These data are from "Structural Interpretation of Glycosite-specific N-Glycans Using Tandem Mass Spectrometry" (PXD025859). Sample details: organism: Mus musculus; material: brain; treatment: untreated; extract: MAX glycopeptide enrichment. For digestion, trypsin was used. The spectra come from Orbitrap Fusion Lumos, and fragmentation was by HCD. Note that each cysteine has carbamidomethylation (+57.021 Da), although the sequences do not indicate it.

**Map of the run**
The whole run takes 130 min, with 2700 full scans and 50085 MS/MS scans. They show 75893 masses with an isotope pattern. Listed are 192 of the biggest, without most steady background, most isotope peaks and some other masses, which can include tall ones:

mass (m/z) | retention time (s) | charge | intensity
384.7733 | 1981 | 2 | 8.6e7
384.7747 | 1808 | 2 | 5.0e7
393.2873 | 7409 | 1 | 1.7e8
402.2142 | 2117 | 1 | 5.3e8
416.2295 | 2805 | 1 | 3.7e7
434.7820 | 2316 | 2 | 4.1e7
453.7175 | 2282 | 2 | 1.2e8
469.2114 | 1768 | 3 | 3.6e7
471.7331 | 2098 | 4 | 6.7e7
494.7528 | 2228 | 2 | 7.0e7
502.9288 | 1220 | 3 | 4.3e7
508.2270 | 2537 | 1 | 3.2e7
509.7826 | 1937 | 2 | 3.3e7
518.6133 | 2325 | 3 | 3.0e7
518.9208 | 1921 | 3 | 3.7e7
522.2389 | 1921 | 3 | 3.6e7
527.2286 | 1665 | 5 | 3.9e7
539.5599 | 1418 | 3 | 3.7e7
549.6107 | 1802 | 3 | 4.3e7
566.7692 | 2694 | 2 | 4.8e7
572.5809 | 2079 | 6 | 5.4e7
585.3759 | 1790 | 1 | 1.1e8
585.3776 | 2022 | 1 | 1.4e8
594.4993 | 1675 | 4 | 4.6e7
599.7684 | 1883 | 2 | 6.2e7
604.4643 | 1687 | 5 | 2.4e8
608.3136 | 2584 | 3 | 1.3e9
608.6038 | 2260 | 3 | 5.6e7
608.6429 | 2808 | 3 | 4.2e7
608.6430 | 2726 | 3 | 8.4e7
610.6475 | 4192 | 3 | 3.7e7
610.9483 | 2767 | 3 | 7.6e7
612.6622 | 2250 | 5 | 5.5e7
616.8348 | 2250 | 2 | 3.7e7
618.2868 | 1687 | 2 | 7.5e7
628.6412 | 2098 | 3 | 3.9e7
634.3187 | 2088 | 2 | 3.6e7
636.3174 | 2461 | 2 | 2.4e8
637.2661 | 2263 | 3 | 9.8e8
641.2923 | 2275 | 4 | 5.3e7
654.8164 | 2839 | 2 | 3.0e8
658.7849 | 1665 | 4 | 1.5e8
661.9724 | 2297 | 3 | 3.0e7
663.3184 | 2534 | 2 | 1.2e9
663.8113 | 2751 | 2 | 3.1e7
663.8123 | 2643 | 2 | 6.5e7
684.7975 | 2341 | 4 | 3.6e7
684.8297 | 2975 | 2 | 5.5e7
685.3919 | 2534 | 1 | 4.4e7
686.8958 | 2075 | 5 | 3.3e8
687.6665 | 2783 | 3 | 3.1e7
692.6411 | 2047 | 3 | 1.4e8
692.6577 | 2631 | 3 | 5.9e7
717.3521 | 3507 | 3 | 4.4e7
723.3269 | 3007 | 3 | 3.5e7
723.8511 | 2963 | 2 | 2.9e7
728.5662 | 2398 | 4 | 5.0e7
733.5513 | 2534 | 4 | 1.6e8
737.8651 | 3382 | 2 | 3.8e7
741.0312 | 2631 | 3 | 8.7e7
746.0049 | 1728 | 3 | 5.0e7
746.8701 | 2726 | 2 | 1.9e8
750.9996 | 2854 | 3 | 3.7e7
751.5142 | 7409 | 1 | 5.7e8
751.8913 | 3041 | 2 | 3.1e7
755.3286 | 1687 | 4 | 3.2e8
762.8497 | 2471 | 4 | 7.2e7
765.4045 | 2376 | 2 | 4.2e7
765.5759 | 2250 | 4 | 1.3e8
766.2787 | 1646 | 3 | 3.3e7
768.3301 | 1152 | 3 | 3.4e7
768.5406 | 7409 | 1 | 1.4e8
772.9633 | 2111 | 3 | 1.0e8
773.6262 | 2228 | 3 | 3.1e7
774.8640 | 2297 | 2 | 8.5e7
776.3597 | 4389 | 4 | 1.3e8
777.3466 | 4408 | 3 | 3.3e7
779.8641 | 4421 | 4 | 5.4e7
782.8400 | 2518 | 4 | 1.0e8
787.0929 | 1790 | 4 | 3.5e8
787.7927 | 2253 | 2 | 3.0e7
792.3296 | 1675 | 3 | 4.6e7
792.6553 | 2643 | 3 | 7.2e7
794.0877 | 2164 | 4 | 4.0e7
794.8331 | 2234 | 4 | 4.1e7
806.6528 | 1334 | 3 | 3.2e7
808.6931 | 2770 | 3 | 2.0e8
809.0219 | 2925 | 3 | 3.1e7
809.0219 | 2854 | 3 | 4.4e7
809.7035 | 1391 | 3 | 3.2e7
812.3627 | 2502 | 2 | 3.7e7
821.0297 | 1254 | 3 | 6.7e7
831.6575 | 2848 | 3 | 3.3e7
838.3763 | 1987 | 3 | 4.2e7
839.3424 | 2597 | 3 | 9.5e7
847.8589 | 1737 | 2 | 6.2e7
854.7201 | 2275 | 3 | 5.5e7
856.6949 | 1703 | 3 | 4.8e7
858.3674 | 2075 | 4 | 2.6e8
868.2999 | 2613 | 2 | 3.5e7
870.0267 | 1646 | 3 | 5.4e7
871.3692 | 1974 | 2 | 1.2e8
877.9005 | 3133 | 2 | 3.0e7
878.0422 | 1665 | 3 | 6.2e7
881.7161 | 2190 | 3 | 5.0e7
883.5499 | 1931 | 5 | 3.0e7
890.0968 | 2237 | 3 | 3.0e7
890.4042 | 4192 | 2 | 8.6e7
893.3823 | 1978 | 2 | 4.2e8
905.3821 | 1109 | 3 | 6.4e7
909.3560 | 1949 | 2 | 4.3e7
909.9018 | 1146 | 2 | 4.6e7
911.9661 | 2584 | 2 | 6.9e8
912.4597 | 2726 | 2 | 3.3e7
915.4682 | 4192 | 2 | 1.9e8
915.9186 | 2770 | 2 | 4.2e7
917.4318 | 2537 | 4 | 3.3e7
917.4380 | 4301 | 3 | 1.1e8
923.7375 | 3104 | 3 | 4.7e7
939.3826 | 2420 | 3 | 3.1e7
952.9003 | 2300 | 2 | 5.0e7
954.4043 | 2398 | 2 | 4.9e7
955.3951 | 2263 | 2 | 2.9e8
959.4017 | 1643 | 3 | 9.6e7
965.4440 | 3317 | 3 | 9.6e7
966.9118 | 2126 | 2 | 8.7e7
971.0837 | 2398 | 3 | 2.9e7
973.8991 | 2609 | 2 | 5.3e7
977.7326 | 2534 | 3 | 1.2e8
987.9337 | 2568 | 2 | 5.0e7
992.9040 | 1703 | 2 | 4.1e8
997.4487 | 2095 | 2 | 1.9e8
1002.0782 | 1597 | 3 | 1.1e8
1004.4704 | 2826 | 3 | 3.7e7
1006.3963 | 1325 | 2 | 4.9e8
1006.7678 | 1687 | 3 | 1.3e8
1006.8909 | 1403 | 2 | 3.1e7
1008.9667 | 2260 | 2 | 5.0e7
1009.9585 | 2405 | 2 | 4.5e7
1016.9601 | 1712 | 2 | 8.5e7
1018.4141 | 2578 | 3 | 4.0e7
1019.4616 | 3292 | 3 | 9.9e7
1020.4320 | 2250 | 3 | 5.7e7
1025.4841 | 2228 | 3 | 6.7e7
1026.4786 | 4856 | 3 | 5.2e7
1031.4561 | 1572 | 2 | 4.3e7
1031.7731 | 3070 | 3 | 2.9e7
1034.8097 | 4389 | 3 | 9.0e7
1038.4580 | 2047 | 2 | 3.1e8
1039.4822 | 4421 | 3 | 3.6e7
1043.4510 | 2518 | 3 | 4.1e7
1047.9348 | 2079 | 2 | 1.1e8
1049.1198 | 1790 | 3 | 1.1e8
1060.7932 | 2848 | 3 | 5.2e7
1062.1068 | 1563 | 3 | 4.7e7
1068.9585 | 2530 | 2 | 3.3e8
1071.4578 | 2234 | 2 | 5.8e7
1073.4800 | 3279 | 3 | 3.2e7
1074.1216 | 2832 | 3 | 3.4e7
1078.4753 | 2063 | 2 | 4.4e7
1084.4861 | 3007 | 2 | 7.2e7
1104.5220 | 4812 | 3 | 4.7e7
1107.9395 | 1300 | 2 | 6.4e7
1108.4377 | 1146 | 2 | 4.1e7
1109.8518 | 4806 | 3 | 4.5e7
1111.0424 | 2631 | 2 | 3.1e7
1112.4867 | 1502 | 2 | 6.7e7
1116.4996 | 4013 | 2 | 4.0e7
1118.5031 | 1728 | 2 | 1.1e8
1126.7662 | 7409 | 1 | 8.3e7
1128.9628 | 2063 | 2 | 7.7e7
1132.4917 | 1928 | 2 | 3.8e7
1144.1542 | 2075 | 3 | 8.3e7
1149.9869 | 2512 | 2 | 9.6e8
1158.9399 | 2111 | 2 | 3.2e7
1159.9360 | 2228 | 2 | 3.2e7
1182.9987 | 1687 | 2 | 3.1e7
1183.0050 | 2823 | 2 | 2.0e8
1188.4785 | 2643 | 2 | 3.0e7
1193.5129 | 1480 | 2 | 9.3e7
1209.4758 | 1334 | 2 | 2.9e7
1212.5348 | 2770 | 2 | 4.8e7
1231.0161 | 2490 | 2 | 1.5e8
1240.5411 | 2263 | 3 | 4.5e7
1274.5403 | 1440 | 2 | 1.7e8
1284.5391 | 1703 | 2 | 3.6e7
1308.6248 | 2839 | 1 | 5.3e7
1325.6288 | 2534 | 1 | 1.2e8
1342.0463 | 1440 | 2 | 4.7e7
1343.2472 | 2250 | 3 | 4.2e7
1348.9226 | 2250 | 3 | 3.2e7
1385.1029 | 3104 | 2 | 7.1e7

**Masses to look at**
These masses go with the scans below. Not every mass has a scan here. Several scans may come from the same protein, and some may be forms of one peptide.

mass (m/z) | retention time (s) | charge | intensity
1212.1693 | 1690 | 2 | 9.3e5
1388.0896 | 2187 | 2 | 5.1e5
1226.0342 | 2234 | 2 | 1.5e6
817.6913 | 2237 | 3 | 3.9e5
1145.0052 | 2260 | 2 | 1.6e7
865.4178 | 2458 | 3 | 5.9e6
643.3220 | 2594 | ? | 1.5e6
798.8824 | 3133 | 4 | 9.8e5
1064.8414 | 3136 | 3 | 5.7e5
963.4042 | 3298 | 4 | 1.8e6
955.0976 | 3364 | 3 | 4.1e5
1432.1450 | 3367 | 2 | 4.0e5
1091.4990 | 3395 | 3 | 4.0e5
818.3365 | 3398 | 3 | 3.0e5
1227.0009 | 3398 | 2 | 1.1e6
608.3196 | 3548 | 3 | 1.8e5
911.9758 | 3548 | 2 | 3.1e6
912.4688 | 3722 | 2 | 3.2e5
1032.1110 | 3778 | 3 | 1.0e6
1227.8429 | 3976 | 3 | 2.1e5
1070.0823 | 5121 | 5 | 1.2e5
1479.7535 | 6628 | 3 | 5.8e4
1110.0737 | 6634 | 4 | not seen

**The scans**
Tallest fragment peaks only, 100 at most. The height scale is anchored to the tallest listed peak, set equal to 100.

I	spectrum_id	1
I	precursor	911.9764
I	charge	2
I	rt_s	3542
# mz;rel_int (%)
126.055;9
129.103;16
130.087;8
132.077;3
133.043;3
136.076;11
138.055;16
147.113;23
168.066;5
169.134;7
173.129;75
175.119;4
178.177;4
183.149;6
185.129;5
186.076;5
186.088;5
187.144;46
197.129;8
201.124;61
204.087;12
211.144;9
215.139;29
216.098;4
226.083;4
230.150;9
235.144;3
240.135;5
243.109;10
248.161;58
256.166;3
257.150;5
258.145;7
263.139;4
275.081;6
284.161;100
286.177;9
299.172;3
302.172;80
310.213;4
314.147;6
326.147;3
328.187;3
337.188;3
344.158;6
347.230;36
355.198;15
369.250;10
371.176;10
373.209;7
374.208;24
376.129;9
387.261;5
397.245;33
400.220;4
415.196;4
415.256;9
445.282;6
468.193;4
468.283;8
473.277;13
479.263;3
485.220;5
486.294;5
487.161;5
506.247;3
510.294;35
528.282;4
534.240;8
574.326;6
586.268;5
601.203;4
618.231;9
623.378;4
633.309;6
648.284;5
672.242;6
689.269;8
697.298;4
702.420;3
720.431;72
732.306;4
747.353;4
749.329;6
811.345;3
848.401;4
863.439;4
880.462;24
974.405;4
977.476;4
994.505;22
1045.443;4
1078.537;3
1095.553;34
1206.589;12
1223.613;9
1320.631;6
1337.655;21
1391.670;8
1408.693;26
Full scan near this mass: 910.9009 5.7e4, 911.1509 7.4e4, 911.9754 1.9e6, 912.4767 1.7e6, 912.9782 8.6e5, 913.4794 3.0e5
Best match: SITIANQTNCPLYVTK
Confidence in the match: 99%
Fragment annotation:
- 129.103: y1-H2O
- 130.087: y1-NH3
- 133.043: Imm-C(cam)
- 136.076: Imm-Y
- 147.113: y1
- 173.129: a2
- 183.149: int PL-CO
- 185.129: int IA
- 186.088: int AN
- 187.144: int IT-CO
- 197.129: int IT-H2O
- 201.124: b2
- 211.144: int PL
- 215.139: int IT
- 216.098: int TN
- 230.150: y2-H2O
- 235.144: int YV-CO
- 243.109: int NQ
- 248.161: y2
- 263.139: int YV
- 275.081: int NC
- 284.161: b3-H2O
- 286.177: int TIA
- 299.172: int IAN
- 302.172: b3
- 314.147: int ANQ
- 326.147: int NQT-H2O
- 344.158: int NQT
- 347.230: y3
- 371.176: int CPL
- 374.208: int PLY
- 376.129: int TNC
- 387.261: a4
- 397.245: b4-H2O
- 400.220: int TIAN
- 415.196: int ANQT
- 415.256: b4
- 468.283: b5-H2O
- 473.277: int PLYV
- 485.220: int NCPL
- 486.294: b5
- 510.294: y4
- 534.240: int CPLY
- 574.326: int PLYVT
- 623.378: y5
- 702.420: y6-H2O
- 720.431: y6
- 863.439: y7-NH3
- 880.462: y7
- 977.476: y8-NH3
- 994.505: y8
- 1078.537: y9-NH3
- 1095.553: y9
- 1206.589: y10-NH3
- 1223.613: y10
- 1320.631: y11-NH3
- 1337.655: y11
- 1391.670: y12-NH3
- 1408.693: y12

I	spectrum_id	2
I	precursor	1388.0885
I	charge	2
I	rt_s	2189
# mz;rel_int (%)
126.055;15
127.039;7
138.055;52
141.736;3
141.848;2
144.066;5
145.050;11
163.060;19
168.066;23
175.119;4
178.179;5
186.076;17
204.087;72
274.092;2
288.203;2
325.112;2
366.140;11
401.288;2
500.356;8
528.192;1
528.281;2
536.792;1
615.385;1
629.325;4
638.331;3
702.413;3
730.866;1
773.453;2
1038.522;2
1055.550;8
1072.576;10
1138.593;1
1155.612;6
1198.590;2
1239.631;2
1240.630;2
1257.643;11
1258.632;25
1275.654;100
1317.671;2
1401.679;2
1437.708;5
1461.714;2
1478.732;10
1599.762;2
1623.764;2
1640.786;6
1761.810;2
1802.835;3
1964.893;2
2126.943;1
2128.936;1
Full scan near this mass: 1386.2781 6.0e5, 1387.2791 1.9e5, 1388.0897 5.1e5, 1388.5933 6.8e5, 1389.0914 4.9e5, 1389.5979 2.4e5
Best match: QGN(HexNAc2Hex8)ASDVILR
Confidence in the match: 90%
Fragment annotation:
- 138.055: ox HexNAc fragment
- 144.066: ox HexNAc fragment
- 168.066: ox HexNAc-2H2O
- 175.119: y1
- 186.076: ox HexNAc-H2O
- 204.087: ox HexNAc
- 288.203: y2
- 366.140: ox HexHexNAc
- 401.288: y3
- 500.356: y4
- 528.192: ox Hex2HexNAc
- 536.792: Y0²⁺
- 615.385: y5
- 638.331: Y1²⁺
- 702.413: y6
- 773.453: y7
- 1072.576: Y0
- 1275.654: Y1
- 1478.732: Y2
- 1640.786: Y3
- 1802.835: Y4
- 1964.893: Y5

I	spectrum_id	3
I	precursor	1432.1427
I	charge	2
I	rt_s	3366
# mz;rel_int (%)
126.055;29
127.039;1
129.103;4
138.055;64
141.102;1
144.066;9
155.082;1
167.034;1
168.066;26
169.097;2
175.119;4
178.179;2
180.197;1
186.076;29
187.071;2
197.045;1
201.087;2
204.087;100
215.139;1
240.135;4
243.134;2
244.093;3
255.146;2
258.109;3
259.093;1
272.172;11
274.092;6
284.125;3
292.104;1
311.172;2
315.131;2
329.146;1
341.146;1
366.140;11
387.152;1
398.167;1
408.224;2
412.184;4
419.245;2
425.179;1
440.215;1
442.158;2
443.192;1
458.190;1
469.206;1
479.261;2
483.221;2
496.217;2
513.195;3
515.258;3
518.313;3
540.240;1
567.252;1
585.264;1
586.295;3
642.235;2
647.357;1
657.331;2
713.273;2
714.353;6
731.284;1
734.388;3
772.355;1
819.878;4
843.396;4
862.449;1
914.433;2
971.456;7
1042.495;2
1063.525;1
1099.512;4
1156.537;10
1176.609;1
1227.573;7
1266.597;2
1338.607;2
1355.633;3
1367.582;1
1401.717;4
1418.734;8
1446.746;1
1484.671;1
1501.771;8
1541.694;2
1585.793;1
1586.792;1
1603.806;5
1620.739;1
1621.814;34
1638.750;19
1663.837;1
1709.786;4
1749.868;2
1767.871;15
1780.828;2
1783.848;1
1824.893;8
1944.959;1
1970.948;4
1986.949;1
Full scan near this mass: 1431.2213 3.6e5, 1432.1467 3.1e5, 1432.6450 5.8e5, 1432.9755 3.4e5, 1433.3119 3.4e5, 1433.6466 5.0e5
Best match: ELLSNQSEVMLR carrying about 1445 Da of N-glycan of unsettled composition
Confidence in the match: 90%
Fragment annotation:
- 138.055: ox HexNAc fragment
- 144.066: ox HexNAc fragment
- 168.066: ox HexNAc-2H2O
- 175.119: y1
- 186.076: ox HexNAc-H2O
- 204.087: ox HexNAc
- 215.139: a2
- 243.134: b2
- 366.140: ox HexHexNAc
- 419.245: y3
- 518.313: y4
- 647.357: y5
- 734.388: y6
- 862.449: y7
- 1063.525: y9
- 1176.609: y10
- 1418.734: Y0
- 1621.814: Y1
- 1767.871: Y1+Fuc
- 1824.893: Y2
- 1970.948: Y2+Fuc
- 1986.949: Y3

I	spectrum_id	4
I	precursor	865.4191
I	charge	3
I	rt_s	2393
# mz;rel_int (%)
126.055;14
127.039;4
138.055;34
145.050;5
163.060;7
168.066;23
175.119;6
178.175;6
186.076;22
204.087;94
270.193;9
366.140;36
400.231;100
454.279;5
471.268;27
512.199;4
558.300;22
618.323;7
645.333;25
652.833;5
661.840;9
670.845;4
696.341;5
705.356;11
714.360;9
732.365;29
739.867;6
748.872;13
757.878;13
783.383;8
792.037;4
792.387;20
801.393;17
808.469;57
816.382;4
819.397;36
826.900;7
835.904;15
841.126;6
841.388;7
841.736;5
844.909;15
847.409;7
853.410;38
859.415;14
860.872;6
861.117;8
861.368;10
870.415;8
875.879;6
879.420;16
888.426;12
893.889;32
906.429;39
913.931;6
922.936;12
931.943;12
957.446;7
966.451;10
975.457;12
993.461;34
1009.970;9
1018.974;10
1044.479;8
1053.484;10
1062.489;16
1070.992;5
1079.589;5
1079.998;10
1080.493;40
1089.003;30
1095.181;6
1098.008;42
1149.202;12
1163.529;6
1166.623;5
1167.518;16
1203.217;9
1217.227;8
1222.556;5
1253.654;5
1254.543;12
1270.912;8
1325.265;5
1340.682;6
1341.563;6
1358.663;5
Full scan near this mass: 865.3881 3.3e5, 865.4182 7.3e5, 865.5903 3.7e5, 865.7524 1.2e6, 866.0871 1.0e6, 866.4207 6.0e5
Best match: RLPSGPSLPSSSSSSSSSSSSSSAPQR
Confidence in the match: 90%
Fragment annotation:
- 175.119: y1
- 270.193: b2
- 400.231: y3
- 454.279: b4
- 471.268: y4
- 558.300: y5
- 618.323: b13-H2O²⁺
- 645.333: y6
- 661.840: b14-H2O²⁺
- 670.845: b14²⁺
- 705.356: b15-H2O²⁺
- 714.360: b15²⁺
- 732.365: y7
- 748.872: b16-H2O²⁺
- 757.878: b16²⁺
- 792.387: b17-H2O²⁺
- 801.393: b17²⁺
- 808.469: b8
- 819.397: y8
- 835.904: b18-H2O²⁺
- 844.909: b18²⁺
- 859.415: precursor-H2O³⁺
- 879.420: b19-H2O²⁺
- 888.426: b19²⁺
- 893.889: y19²⁺
- 906.429: y9
- 922.936: b20-H2O²⁺
- 931.943: b20²⁺
- 966.451: b21-H2O²⁺
- 975.457: b21²⁺
- 993.461: y10
- 1009.970: b22-H2O²⁺
- 1018.974: b22²⁺
- 1053.484: b23-H2O²⁺
- 1062.489: b23²⁺
- 1070.992: y23²⁺
- 1079.589: b11
- 1080.493: y11
- 1089.003: b24-H2O²⁺
- 1098.008: b24²⁺
- 1166.623: b12
- 1167.518: y12
- 1253.654: b13
- 1340.682: b14

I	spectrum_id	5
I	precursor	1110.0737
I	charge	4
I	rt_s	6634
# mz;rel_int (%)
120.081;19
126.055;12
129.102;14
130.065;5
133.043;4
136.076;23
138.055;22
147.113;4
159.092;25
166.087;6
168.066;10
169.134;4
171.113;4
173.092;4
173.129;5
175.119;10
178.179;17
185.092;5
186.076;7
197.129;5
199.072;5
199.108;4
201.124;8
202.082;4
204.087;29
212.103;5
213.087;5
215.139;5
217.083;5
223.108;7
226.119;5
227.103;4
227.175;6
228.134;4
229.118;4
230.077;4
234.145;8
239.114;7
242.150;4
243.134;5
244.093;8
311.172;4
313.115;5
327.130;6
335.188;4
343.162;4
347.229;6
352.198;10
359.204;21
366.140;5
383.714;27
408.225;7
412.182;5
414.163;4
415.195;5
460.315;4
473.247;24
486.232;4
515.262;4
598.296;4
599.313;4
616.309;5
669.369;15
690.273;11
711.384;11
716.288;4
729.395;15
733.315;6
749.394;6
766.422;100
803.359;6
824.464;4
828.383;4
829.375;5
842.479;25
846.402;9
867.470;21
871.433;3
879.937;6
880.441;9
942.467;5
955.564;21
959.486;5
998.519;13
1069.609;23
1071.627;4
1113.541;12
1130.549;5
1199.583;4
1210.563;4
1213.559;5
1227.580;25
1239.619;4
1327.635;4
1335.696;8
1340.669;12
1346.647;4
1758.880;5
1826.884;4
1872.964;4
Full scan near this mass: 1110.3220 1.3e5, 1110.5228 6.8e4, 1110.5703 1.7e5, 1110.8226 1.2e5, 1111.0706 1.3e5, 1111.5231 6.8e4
Best match: THLYTLILNPDNSFEILVDQSVVNSGNLLNDMTPPVNPSR
Confidence in the match: 90%
Fragment annotation:
- 120.081: Imm-F
- 136.076: Imm-Y
- 169.134: int PV-CO
- 171.113: int TP-CO
- 175.119: y1
- 185.092: int PS
- 197.129: int PV
- 199.108: int TP
- 202.082: int NS
- 212.103: int NP
- 213.087: int PD
- 215.139: int TL
- 227.175: int LI
- 228.134: int LN
- 230.077: int DN
- 239.114: b2
- 243.134: int EI
- 244.093: int DQ
- 311.172: int PVN
- 327.130: int NPD
- 335.188: y6²⁺
- 343.162: int VDQ
- 352.198: b3
- 359.204: y3
- 383.714: y7²⁺
- 408.225: int PPVN
- 414.163: int PDNS
- 473.247: y4
- 515.262: b4
- 598.296: b5-H2O
- 616.309: b5
- 669.369: y6
- 690.273: int PDNSFE
- 711.384: b6-H2O
- 729.395: b6
- 749.394: y7-NH3
- 766.422: y7
- 824.464: b7-H2O
- 842.479: b7
- 867.470: y8
- 871.433: b15-NH3²⁺
- 879.937: b15²⁺
- 880.441: b15²⁺ iso1
- 955.564: b8
- 998.519: y9
- 1069.609: b9
- 1113.541: y10
- 1210.563: y11-NH3
- 1227.580: y11
- 1340.669: y12
- 1758.880: b15

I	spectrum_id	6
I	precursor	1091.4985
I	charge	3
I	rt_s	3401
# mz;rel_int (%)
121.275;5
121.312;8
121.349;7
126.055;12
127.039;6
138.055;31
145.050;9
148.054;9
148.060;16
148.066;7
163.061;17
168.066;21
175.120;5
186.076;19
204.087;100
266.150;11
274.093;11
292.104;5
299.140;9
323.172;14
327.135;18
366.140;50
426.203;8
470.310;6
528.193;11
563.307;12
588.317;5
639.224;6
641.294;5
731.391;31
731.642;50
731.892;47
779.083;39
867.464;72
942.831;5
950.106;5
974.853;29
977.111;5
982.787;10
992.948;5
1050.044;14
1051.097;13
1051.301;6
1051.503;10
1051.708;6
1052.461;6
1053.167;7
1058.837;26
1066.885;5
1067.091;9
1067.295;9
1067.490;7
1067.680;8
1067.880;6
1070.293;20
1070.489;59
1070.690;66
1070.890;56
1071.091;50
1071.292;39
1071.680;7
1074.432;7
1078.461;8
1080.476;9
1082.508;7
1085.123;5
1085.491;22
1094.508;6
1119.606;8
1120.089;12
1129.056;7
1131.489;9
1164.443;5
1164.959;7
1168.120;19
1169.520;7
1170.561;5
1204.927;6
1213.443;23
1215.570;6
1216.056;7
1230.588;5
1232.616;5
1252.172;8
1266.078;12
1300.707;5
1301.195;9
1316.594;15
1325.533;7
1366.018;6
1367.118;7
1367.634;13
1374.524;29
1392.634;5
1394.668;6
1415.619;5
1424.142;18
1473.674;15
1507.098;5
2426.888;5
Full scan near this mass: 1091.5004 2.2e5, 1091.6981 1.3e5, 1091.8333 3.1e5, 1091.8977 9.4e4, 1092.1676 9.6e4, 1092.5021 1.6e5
Best match: YYVNTTTNETTWERPSSSPGISAS(ph)PGPHR
Confidence in the match: 40%
Lower-ranked matches: YYVNTTTNETTWERPSSS(ph)PGISASPGPHR (confidence 20%); YYVNTTTNETTWERPSSSPGIS(ph)ASPGPHR (confidence 15%); YYVNTTTNETTWERPSS(ph)SPGISASPGPHR (confidence 5%)
Fragment annotation, assuming the first:
- 175.120: y1
- 299.140: a2
- 327.135: b2
- 426.203: b3
- 563.307: y5
- 641.294: b5
- 982.787: y27³⁺
- 992.948: y18²⁺
- 1058.837: precursor-H3PO4³⁺
- 1085.491: precursor-H2O³⁺
- 1169.520: b10-H2O
- 1266.078: y23²⁺
- 1316.594: y24²⁺
- 1367.118: y25²⁺
- 1415.619: y26-NH3²⁺
- 1424.142: y26²⁺
- 1473.674: y27²⁺

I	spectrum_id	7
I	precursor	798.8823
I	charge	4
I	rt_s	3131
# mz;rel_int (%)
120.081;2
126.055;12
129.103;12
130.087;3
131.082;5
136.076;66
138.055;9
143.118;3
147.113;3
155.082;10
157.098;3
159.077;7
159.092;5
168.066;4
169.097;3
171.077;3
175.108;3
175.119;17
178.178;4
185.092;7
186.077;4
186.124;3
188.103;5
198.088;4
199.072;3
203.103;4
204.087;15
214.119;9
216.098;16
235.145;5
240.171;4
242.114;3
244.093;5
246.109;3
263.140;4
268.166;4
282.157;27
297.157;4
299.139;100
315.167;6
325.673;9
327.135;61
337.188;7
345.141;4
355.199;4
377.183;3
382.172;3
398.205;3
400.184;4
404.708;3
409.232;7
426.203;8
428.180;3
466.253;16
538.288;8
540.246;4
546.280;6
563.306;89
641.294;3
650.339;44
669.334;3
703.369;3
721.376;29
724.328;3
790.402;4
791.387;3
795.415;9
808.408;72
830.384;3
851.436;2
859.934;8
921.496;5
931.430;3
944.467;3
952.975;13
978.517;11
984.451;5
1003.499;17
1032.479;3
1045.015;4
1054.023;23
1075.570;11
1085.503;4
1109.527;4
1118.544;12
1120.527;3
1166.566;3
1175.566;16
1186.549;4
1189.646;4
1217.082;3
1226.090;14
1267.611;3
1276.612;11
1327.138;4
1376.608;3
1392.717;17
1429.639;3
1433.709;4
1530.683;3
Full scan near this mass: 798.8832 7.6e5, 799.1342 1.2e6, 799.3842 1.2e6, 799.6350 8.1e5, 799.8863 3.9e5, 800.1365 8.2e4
Best match: YYVNTTTNETTWERPSSSPGISASPGPHR
Confidence in the match: 99%
Fragment annotation:
- 131.082: int SA-CO
- 136.076: Imm-Y
- 155.082: int PG
- 157.098: int PS-CO
- 159.077: int SA
- 159.092: Imm-W
- 175.108: int TT-CO
- 175.119: y1
- 185.092: int PS
- 186.124: int VN-CO
- 188.103: int NT-CO
- 198.088: int NT-H2O
- 203.103: int TT
- 214.119: int VN
- 216.098: int NT
- 235.145: int YV-CO
- 242.114: int SPG
- 244.093: int NE
- 246.109: int SAS
- 263.140: int YV
- 268.166: int PGI
- 282.157: y5²⁺
- 297.157: int VNT-H2O
- 299.139: a2
- 315.167: int VNT
- 325.673: y6²⁺
- 327.135: b2
- 345.141: int TNE
- 355.199: int SPGI
- 377.183: int YVN
- 398.205: a3
- 404.708: y8²⁺
- 409.232: y3
- 426.203: b3
- 466.253: y4
- 538.288: y11²⁺
- 540.246: b4
- 546.280: y5-NH3
- 563.306: y5
- 641.294: b5
- 650.339: y6
- 669.334: y19³⁺
- 703.369: y7-H2O
- 721.376: y7
- 724.328: b6-H2O
- 790.402: y8-H2O
- 791.387: y8-NH3
- 795.415: y16²⁺
- 808.408: y8
- 859.934: y17²⁺
- 921.496: y9
- 944.467: y18-NH3²⁺
- 952.975: y18²⁺
- 978.517: y10
- 1003.499: y19²⁺
- 1045.015: y20-H2O²⁺
- 1054.023: y20²⁺
- 1075.570: y11
- 1118.544: y21²⁺
- 1166.566: y22-H2O²⁺
- 1175.566: y22²⁺
- 1217.082: y23-H2O²⁺
- 1226.090: y23²⁺
- 1267.611: y24-H2O²⁺
- 1276.612: y24²⁺
- 1327.138: y25²⁺
- 1433.709: y15

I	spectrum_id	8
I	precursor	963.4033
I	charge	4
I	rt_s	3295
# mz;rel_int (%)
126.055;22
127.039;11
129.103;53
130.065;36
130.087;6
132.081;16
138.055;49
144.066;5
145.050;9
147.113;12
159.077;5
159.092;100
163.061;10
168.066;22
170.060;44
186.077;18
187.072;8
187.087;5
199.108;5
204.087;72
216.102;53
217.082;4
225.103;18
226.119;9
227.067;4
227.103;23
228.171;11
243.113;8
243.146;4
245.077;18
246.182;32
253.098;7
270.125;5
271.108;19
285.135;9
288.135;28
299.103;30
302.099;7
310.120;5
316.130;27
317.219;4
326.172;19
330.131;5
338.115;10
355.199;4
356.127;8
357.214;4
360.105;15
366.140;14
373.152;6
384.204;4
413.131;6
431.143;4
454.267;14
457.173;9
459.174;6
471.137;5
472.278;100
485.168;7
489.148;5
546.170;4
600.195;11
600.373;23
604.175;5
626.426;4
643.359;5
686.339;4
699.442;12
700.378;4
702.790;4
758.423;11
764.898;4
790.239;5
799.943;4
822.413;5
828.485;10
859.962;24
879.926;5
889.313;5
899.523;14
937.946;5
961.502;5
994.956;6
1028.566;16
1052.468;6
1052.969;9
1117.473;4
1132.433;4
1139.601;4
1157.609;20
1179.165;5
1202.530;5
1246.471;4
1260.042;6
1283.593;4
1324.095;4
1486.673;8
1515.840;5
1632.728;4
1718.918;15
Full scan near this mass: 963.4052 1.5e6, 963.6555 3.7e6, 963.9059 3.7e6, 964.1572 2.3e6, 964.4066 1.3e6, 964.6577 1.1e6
Best match: WEGEDEDEDVKDNWDDDDDENKEEAEVKPEVK
Confidence in the match: 99%
Fragment annotation:
- 129.103: y1-H2O
- 130.087: y1-NH3
- 147.113: y1
- 159.092: Imm-W
- 228.171: y2-H2O
- 246.182: y2
- 288.135: a2
- 302.099: int GED
- 316.130: b2
- 326.172: int PEV
- 330.131: int EEA
- 355.199: int KPE
- 357.214: y3-H2O
- 360.105: int DED
- 373.152: b3
- 431.143: int EGED
- 454.267: y4-H2O
- 459.174: int DEDV
- 472.278: y4
- 489.148: int EDED
- 600.373: y5
- 643.359: y11²⁺
- 699.442: y6
- 700.378: y12²⁺
- 764.898: y13²⁺
- 822.413: y14²⁺
- 828.485: y7
- 879.926: y15²⁺
- 899.523: y8
- 994.956: y17²⁺
- 1028.566: y9
- 1052.468: y18²⁺
- 1052.969: y18²⁺ iso1
- 1139.601: y10-H2O
- 1157.609: y10
- 1179.165: y30³⁺
- 1202.530: y20²⁺
- 1260.042: y21²⁺
- 1324.095: y22²⁺

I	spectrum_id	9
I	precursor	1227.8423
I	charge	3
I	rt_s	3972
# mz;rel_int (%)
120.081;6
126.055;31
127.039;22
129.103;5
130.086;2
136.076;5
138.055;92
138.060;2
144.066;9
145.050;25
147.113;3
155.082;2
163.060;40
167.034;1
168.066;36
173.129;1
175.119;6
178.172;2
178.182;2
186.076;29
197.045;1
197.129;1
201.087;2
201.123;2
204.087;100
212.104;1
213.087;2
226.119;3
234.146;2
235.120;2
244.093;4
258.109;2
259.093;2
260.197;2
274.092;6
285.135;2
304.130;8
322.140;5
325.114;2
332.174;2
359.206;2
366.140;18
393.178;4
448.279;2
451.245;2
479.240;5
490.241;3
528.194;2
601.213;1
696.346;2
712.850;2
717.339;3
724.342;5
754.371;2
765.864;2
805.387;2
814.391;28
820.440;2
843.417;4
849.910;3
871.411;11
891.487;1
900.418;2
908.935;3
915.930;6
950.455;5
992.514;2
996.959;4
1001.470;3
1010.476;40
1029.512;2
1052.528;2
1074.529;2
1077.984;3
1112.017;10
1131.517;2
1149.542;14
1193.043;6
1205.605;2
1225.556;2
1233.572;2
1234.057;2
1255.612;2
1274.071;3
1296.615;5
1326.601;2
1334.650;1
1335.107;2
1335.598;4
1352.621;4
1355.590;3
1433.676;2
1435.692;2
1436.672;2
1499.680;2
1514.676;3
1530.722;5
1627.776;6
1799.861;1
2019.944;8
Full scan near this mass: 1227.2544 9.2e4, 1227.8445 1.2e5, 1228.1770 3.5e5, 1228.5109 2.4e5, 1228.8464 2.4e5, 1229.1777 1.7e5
Best match: SSFAPPHFPVCMLGN(HexNAc2Hex9)R
Confidence in the match: 90%
Fragment annotation:
- 120.081: Imm-F
- 138.055: ox HexNAc fragment
- 144.066: ox HexNAc fragment
- 168.066: ox HexNAc-2H2O
- 175.119: y1
- 186.076: ox HexNAc-H2O
- 197.129: int PV
- 204.087: ox HexNAc
- 235.120: int PH
- 285.135: int HF
- 304.130: b3-H2O
- 322.140: b3
- 332.174: int PPH
- 366.140: ox HexHexNAc
- 393.178: b4
- 479.240: int PPHF
- 528.194: ox Hex2HexNAc
- 696.346: a7
- 712.850: y12²⁺
- 724.342: b7
- 843.417: a8
- 871.411: b8
- 908.935: Y0²⁺
- 950.455: b9-H2O
- 1010.476: Y1²⁺
- 1112.017: Y2²⁺
- 1193.043: Y3²⁺
- 1274.071: Y4²⁺
- 2019.944: Y1

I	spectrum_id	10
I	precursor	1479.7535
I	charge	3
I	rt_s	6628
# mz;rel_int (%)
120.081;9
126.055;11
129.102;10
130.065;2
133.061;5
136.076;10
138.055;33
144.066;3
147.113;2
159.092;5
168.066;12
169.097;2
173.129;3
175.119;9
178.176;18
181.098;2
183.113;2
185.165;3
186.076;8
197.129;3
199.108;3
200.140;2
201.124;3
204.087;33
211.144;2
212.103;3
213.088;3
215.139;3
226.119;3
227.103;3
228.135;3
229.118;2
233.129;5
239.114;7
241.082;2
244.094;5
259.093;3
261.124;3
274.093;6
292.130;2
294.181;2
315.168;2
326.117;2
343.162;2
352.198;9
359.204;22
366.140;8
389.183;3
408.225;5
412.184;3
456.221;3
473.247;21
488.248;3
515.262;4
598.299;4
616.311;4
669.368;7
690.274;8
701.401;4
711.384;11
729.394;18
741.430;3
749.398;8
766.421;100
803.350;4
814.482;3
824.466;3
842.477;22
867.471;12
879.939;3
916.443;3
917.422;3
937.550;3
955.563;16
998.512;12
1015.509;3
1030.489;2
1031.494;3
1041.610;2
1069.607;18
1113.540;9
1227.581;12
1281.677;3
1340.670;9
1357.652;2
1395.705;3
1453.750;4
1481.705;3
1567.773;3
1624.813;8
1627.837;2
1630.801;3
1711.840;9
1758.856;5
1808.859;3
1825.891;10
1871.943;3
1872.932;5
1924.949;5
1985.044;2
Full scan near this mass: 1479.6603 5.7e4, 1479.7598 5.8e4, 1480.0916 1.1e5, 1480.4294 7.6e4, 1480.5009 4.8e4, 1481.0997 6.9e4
The same neutral mass as scan 5, in a different charge state and at about the same time. Shared peaks include that scan's y4, y6, y7, y8, y9, y10, y11 and y12.
Best match: THLYTLILNPDNSFEILVDQSVVNSGNLLNDMTPPVNPSR
Confidence in the match: 99%
Fragment annotation:
- 120.081: Imm-F
- 136.076: Imm-Y
- 175.119: y1
- 181.098: int TP-H2O
- 197.129: int PV
- 199.108: int TP
- 200.140: int LN-CO
- 212.103: int NP
- 213.088: int PD
- 215.139: int TL
- 228.135: int LN
- 239.114: b2
- 244.094: int DQ
- 294.181: int PPV
- 315.168: int QSV
- 343.162: int VDQ
- 352.198: b3
- 359.204: y3
- 408.225: int PPVN
- 456.221: y4-NH3
- 473.247: y4
- 515.262: b4
- 598.299: b5-H2O
- 616.311: b5
- 669.368: y6
- 690.274: int PDNSFE
- 701.401: a6
- 711.384: b6-H2O
- 729.394: b6
- 749.398: y7-NH3
- 766.421: y7
- 814.482: a7
- 824.466: b7-H2O
- 842.477: b7
- 867.471: y8
- 879.939: b15²⁺
- 937.550: b8-H2O
- 955.563: b8
- 998.512: y9
- 1041.610: a9
- 1069.607: b9
- 1113.540: y10
- 1227.581: y11
- 1281.677: b11
- 1340.670: y12
- 1453.750: y13
- 1624.813: y15
- 1711.840: y16
- 1808.859: y17-NH3
- 1825.891: y17
- 1871.943: b16
- 1872.932: b16 iso1
- 1924.949: y18
- 1985.044: b17

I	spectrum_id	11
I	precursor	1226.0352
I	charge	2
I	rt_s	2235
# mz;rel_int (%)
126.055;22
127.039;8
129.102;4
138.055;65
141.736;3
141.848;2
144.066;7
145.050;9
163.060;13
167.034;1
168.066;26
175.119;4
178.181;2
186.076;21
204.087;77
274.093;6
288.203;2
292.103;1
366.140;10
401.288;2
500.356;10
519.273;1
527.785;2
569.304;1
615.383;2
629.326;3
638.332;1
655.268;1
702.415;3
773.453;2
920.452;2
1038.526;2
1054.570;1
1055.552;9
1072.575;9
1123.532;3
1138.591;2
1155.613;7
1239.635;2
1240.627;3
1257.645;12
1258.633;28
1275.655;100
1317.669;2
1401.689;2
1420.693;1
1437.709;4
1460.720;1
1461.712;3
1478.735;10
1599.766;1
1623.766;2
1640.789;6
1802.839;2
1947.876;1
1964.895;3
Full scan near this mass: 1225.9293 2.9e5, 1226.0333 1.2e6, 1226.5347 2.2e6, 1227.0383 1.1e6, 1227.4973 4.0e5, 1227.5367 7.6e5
Best match: QGNASDVILR with an N-glycan of about 1378 Da, composition not settled
Confidence in the match: 90%
Fragment annotation:
- 138.055: ox HexNAc fragment
- 144.066: ox HexNAc fragment
- 168.066: ox HexNAc-2H2O
- 175.119: y1
- 186.076: ox HexNAc-H2O
- 204.087: ox HexNAc
- 288.203: y2
- 366.140: ox HexHexNAc
- 401.288: y3
- 500.356: y4
- 615.383: y5
- 638.332: Y1²⁺
- 655.268: b7-NH3
- 702.415: y6
- 773.453: y7
- 1072.575: Y0
- 1275.655: Y1
- 1478.735: Y2
- 1640.789: Y3
- 1802.839: Y4
- 1964.895: Y5

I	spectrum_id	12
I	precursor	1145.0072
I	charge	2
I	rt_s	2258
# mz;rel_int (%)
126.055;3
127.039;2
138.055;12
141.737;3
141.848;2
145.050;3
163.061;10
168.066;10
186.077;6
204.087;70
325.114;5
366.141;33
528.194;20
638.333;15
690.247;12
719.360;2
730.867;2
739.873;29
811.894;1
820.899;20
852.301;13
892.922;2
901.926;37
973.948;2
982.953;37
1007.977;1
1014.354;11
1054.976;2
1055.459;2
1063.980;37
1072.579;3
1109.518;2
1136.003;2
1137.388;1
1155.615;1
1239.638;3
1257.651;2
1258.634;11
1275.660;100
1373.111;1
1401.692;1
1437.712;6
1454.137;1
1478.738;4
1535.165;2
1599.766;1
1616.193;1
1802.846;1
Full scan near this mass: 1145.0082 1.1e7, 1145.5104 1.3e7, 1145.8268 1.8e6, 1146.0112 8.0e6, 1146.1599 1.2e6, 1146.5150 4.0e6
Best match: unidentified

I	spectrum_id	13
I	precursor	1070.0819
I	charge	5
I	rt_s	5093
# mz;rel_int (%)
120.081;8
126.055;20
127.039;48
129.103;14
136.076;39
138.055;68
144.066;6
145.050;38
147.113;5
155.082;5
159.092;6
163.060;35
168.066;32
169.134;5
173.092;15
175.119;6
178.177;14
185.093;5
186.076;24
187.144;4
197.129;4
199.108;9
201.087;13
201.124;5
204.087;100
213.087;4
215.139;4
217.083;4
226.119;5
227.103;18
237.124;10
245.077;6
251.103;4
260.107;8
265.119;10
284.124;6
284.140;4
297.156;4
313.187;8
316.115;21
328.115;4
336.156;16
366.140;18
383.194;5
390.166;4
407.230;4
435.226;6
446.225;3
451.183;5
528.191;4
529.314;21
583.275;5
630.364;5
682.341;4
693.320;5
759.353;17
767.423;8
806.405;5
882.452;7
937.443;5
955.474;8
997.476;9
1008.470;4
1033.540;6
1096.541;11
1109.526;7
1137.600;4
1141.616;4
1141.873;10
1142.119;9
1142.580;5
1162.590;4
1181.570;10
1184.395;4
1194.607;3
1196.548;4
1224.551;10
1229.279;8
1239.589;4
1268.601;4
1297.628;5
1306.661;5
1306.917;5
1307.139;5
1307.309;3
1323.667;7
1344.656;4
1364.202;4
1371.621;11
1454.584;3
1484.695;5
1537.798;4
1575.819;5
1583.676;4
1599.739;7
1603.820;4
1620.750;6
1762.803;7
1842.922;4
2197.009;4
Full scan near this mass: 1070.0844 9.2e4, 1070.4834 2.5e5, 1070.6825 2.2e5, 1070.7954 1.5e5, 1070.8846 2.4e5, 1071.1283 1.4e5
Best match: no peptide assigned

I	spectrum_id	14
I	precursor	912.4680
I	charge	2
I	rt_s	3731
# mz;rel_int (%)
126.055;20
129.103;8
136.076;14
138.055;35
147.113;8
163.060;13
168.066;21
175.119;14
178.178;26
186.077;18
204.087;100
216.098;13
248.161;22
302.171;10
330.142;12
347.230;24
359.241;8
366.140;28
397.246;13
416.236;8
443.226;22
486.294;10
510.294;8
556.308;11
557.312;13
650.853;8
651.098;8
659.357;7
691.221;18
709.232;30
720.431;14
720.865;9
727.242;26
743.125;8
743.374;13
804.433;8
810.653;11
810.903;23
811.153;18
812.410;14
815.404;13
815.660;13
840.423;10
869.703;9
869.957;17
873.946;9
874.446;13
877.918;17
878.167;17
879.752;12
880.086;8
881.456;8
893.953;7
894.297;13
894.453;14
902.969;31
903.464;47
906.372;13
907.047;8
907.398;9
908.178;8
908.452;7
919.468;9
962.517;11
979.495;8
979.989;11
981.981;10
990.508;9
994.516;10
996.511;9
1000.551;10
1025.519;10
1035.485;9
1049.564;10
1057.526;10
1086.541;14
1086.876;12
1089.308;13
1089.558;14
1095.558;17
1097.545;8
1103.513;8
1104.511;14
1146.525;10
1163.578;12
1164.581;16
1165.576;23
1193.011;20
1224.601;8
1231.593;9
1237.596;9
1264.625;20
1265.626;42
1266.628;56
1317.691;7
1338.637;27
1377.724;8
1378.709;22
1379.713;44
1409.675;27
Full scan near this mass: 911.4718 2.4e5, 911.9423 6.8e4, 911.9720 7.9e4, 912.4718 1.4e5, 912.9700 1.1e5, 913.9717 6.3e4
Relative to scan 1, the neutral mass is about 0.98 Da heavier. The peaks in common include that scan's b5, y1, y2, y3, y4, y6, y8 and y9. Moved by the same mass: that scan's y10 to 1224.601, y11 to 1338.637, y12 to 1409.675.
Best match: SITIANQ(deam)TNCPLYVTK
Confidence in the match: 80%
Lower-ranked matches: SITIAN(deam)QTNCPLYVTK (confidence 15%)
Fragment annotation, assuming the first:
- 129.103: y1-H2O
- 136.076: Imm-Y
- 147.113: y1
- 248.161: y2
- 302.171: b3
- 347.230: y3
- 397.246: b4-H2O
- 486.294: b5
- 510.294: y4
- 720.431: y6
- 812.410: y14²⁺
- 903.464: precursor-H2O²⁺
- 994.516: y8
- 1095.558: y9
- 1104.511: b10
- 1224.601: y10
- 1338.637: y11
- 1409.675: y12

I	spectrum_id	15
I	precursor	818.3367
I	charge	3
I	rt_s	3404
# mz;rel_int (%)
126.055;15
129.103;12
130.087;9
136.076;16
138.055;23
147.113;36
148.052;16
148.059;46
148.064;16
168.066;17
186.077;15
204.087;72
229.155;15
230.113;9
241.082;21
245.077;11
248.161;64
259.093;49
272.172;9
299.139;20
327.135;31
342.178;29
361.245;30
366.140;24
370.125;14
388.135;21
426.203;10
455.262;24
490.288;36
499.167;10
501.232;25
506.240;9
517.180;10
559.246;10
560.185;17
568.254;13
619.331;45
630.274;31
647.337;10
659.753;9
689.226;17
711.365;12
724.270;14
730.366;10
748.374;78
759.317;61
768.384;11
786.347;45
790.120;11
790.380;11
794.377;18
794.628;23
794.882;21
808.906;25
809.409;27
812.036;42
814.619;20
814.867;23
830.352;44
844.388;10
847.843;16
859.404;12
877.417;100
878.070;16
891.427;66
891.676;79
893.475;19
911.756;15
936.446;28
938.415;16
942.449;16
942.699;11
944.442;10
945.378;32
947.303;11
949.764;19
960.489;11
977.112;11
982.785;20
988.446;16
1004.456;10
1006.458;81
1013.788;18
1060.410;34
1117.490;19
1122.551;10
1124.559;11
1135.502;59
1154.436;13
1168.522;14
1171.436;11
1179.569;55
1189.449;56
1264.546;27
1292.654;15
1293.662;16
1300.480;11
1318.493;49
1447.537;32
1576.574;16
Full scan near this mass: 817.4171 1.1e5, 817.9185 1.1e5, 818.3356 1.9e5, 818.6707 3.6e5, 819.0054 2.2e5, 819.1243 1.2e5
Best match: ISDGQEEADDEEEEEEEEITK
Confidence in the match: 99%
Fragment annotation:
- 129.103: y1-H2O
- 130.087: y1-NH3
- 147.113: y1
- 241.082: int EE-H2O
- 245.077: int DE
- 248.161: y2
- 259.093: int EE
- 361.245: y3
- 370.125: int EEE-H2O
- 388.135: int EEE
- 490.288: y4
- 501.232: b5
- 517.180: int EEEE
- 559.246: y9-H2O²⁺
- 568.254: y9²⁺
- 619.331: y5
- 630.274: b6
- 730.366: y6-H2O
- 748.374: y6
- 759.317: b7
- 830.352: b8
- 847.843: y14²⁺
- 859.404: y7-H2O
- 877.417: y7
- 945.378: b9
- 988.446: y8-H2O
- 1006.458: y8
- 1060.410: b10
- 1117.490: y9-H2O
- 1135.502: y9
- 1171.436: b11-H2O
- 1189.449: b11
- 1264.546: y10
- 1300.480: b12-H2O
- 1318.493: b12
- 1447.537: b13
- 1576.574: b14
Apparently also in the isolation window: VNQIGSVTESIQACK/2 at m/z 817.42, with b3 342.178, b4 455.262, y4 506.240, y8 936.446, y10 1122.551, y11 1179.569, y12 1292.654

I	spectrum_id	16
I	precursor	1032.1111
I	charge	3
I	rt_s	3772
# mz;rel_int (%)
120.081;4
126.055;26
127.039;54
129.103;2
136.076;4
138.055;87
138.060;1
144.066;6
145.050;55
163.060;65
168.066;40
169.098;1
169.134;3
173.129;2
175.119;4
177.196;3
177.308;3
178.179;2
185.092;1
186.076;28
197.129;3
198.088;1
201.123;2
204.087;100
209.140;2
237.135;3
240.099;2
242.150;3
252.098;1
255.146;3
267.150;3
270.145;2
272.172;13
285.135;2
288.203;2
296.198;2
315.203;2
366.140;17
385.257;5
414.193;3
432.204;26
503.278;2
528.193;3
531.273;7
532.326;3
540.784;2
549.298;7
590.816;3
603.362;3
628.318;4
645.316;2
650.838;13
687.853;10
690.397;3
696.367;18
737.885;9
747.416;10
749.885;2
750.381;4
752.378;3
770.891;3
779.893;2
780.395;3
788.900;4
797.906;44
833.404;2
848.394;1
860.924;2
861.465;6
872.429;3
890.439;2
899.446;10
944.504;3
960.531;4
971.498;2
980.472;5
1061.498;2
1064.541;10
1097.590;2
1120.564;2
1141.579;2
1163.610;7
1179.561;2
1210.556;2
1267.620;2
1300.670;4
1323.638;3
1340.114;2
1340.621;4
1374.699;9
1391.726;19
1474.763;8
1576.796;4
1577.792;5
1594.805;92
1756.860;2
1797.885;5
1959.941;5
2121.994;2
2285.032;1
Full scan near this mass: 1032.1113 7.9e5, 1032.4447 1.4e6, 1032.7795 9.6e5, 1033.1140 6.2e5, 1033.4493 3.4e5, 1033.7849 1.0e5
Best match: FFHVN(HexNAc2Hex8)GSAFLPR
Confidence in the match: 90%
Fragment annotation:
- 120.081: Imm-F
- 138.055: ox HexNAc fragment
- 144.066: ox HexNAc fragment
- 168.066: ox HexNAc-2H2O
- 175.119: y1
- 186.076: ox HexNAc-H2O
- 204.087: ox HexNAc
- 209.140: int HV-CO
- 237.135: int HV
- 255.146: y2-NH3
- 267.150: a2
- 272.172: y2
- 285.135: int FH
- 366.140: ox HexHexNAc
- 385.257: y3
- 414.193: b3-H2O
- 432.204: b3
- 503.278: a4
- 528.193: ox Hex2HexNAc
- 531.273: b4
- 532.326: y4
- 540.784: y10-NH3²⁺
- 549.298: y10²⁺
- 603.362: y5
- 645.316: b5
- 690.397: y6
- 696.367: Y0²⁺
- 747.416: y7
- 797.906: Y1²⁺
- 861.465: y8
- 899.446: Y2²⁺
- 960.531: y9
- 980.472: Y3²⁺
- 1061.498: Y4²⁺
- 1097.590: y10
- 1120.564: b10
- 1391.726: Y0
- 1594.805: Y1
- 1797.885: Y2
- 1959.941: Y3
- 2121.994: Y4

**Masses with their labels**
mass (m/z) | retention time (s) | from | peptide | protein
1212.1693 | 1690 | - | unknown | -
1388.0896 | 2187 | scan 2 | QGN(HexNAc2Hex8)ASDVILR | Btbd17
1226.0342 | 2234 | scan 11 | QGNASDVILR carrying about 1378 Da of N-glycan of unsettled composition | Btbd17
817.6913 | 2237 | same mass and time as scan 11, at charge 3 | QGNASDVILR plus an N-glycan near 1378 Da; its composition is open | Btbd17
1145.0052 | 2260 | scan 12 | unknown | -
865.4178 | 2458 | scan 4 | RLPSGPSLPSSSSSSSSSSSSSSAPQR | -
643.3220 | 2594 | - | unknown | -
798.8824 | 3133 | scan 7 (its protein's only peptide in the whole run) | YYVNTTTNETTWERPSSSPGISASPGPHR | Gas7 (rests on one peptide)
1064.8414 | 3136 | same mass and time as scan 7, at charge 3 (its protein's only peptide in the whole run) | YYVNTTTNETTWERPSSSPGISASPGPHR | Gas7 (rests on one peptide)
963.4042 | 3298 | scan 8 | WEGEDEDEDVKDNWDDDDDENKEEAEVKPEVK | Eif3j1 (or a close relative)
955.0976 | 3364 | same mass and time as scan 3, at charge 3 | ELLSNQSEVMLR plus an N-glycan near 1445 Da; its composition is open | Btbd17
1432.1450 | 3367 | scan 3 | ELLSNQSEVMLR carrying about 1445 Da of N-glycan of unsettled composition | Btbd17
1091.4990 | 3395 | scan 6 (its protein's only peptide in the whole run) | YYVNTTTNETTWERPSSSPGISAS(ph)PGPHR (only a guess) | Gas7, if the peptide is right (rests on one peptide)
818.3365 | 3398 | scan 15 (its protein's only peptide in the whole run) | ISDGQEEADDEEEEEEEEITK | Cnpy4 (rests on one peptide)
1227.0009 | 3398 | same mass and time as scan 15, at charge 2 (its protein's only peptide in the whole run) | ISDGQEEADDEEEEEEEEITK | Cnpy4 (rests on one peptide)
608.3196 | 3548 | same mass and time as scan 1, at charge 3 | SITIANQTNCPLYVTK | Dpysl2
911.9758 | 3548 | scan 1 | SITIANQTNCPLYVTK | Dpysl2
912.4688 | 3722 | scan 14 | SITIANQ(deam)TNCPLYVTK (site uncertain) | Dpysl2
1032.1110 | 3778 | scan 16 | FFHVN(HexNAc2Hex8)GSAFLPR | Btbd17
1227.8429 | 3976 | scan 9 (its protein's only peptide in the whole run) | SSFAPPHFPVCMLGN(HexNAc2Hex9)R | Slc12a6 (rests on one peptide)
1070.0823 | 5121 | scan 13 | unknown | -
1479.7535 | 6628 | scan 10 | THLYTLILNPDNSFEILVDQSVVNSGNLLNDMTPPVNPSR | Canx
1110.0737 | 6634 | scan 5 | THLYTLILNPDNSFEILVDQSVVNSGNLLNDMTPPVNPSR | Canx

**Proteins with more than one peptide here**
- Scans 2, 3, 11 and 16: 3 peptides of BTB/POZ domain-containing protein 17 (Btbd17, Q9DB72). These scans cover residues 59-68, 96-107 and 303-314 of its 478 residues.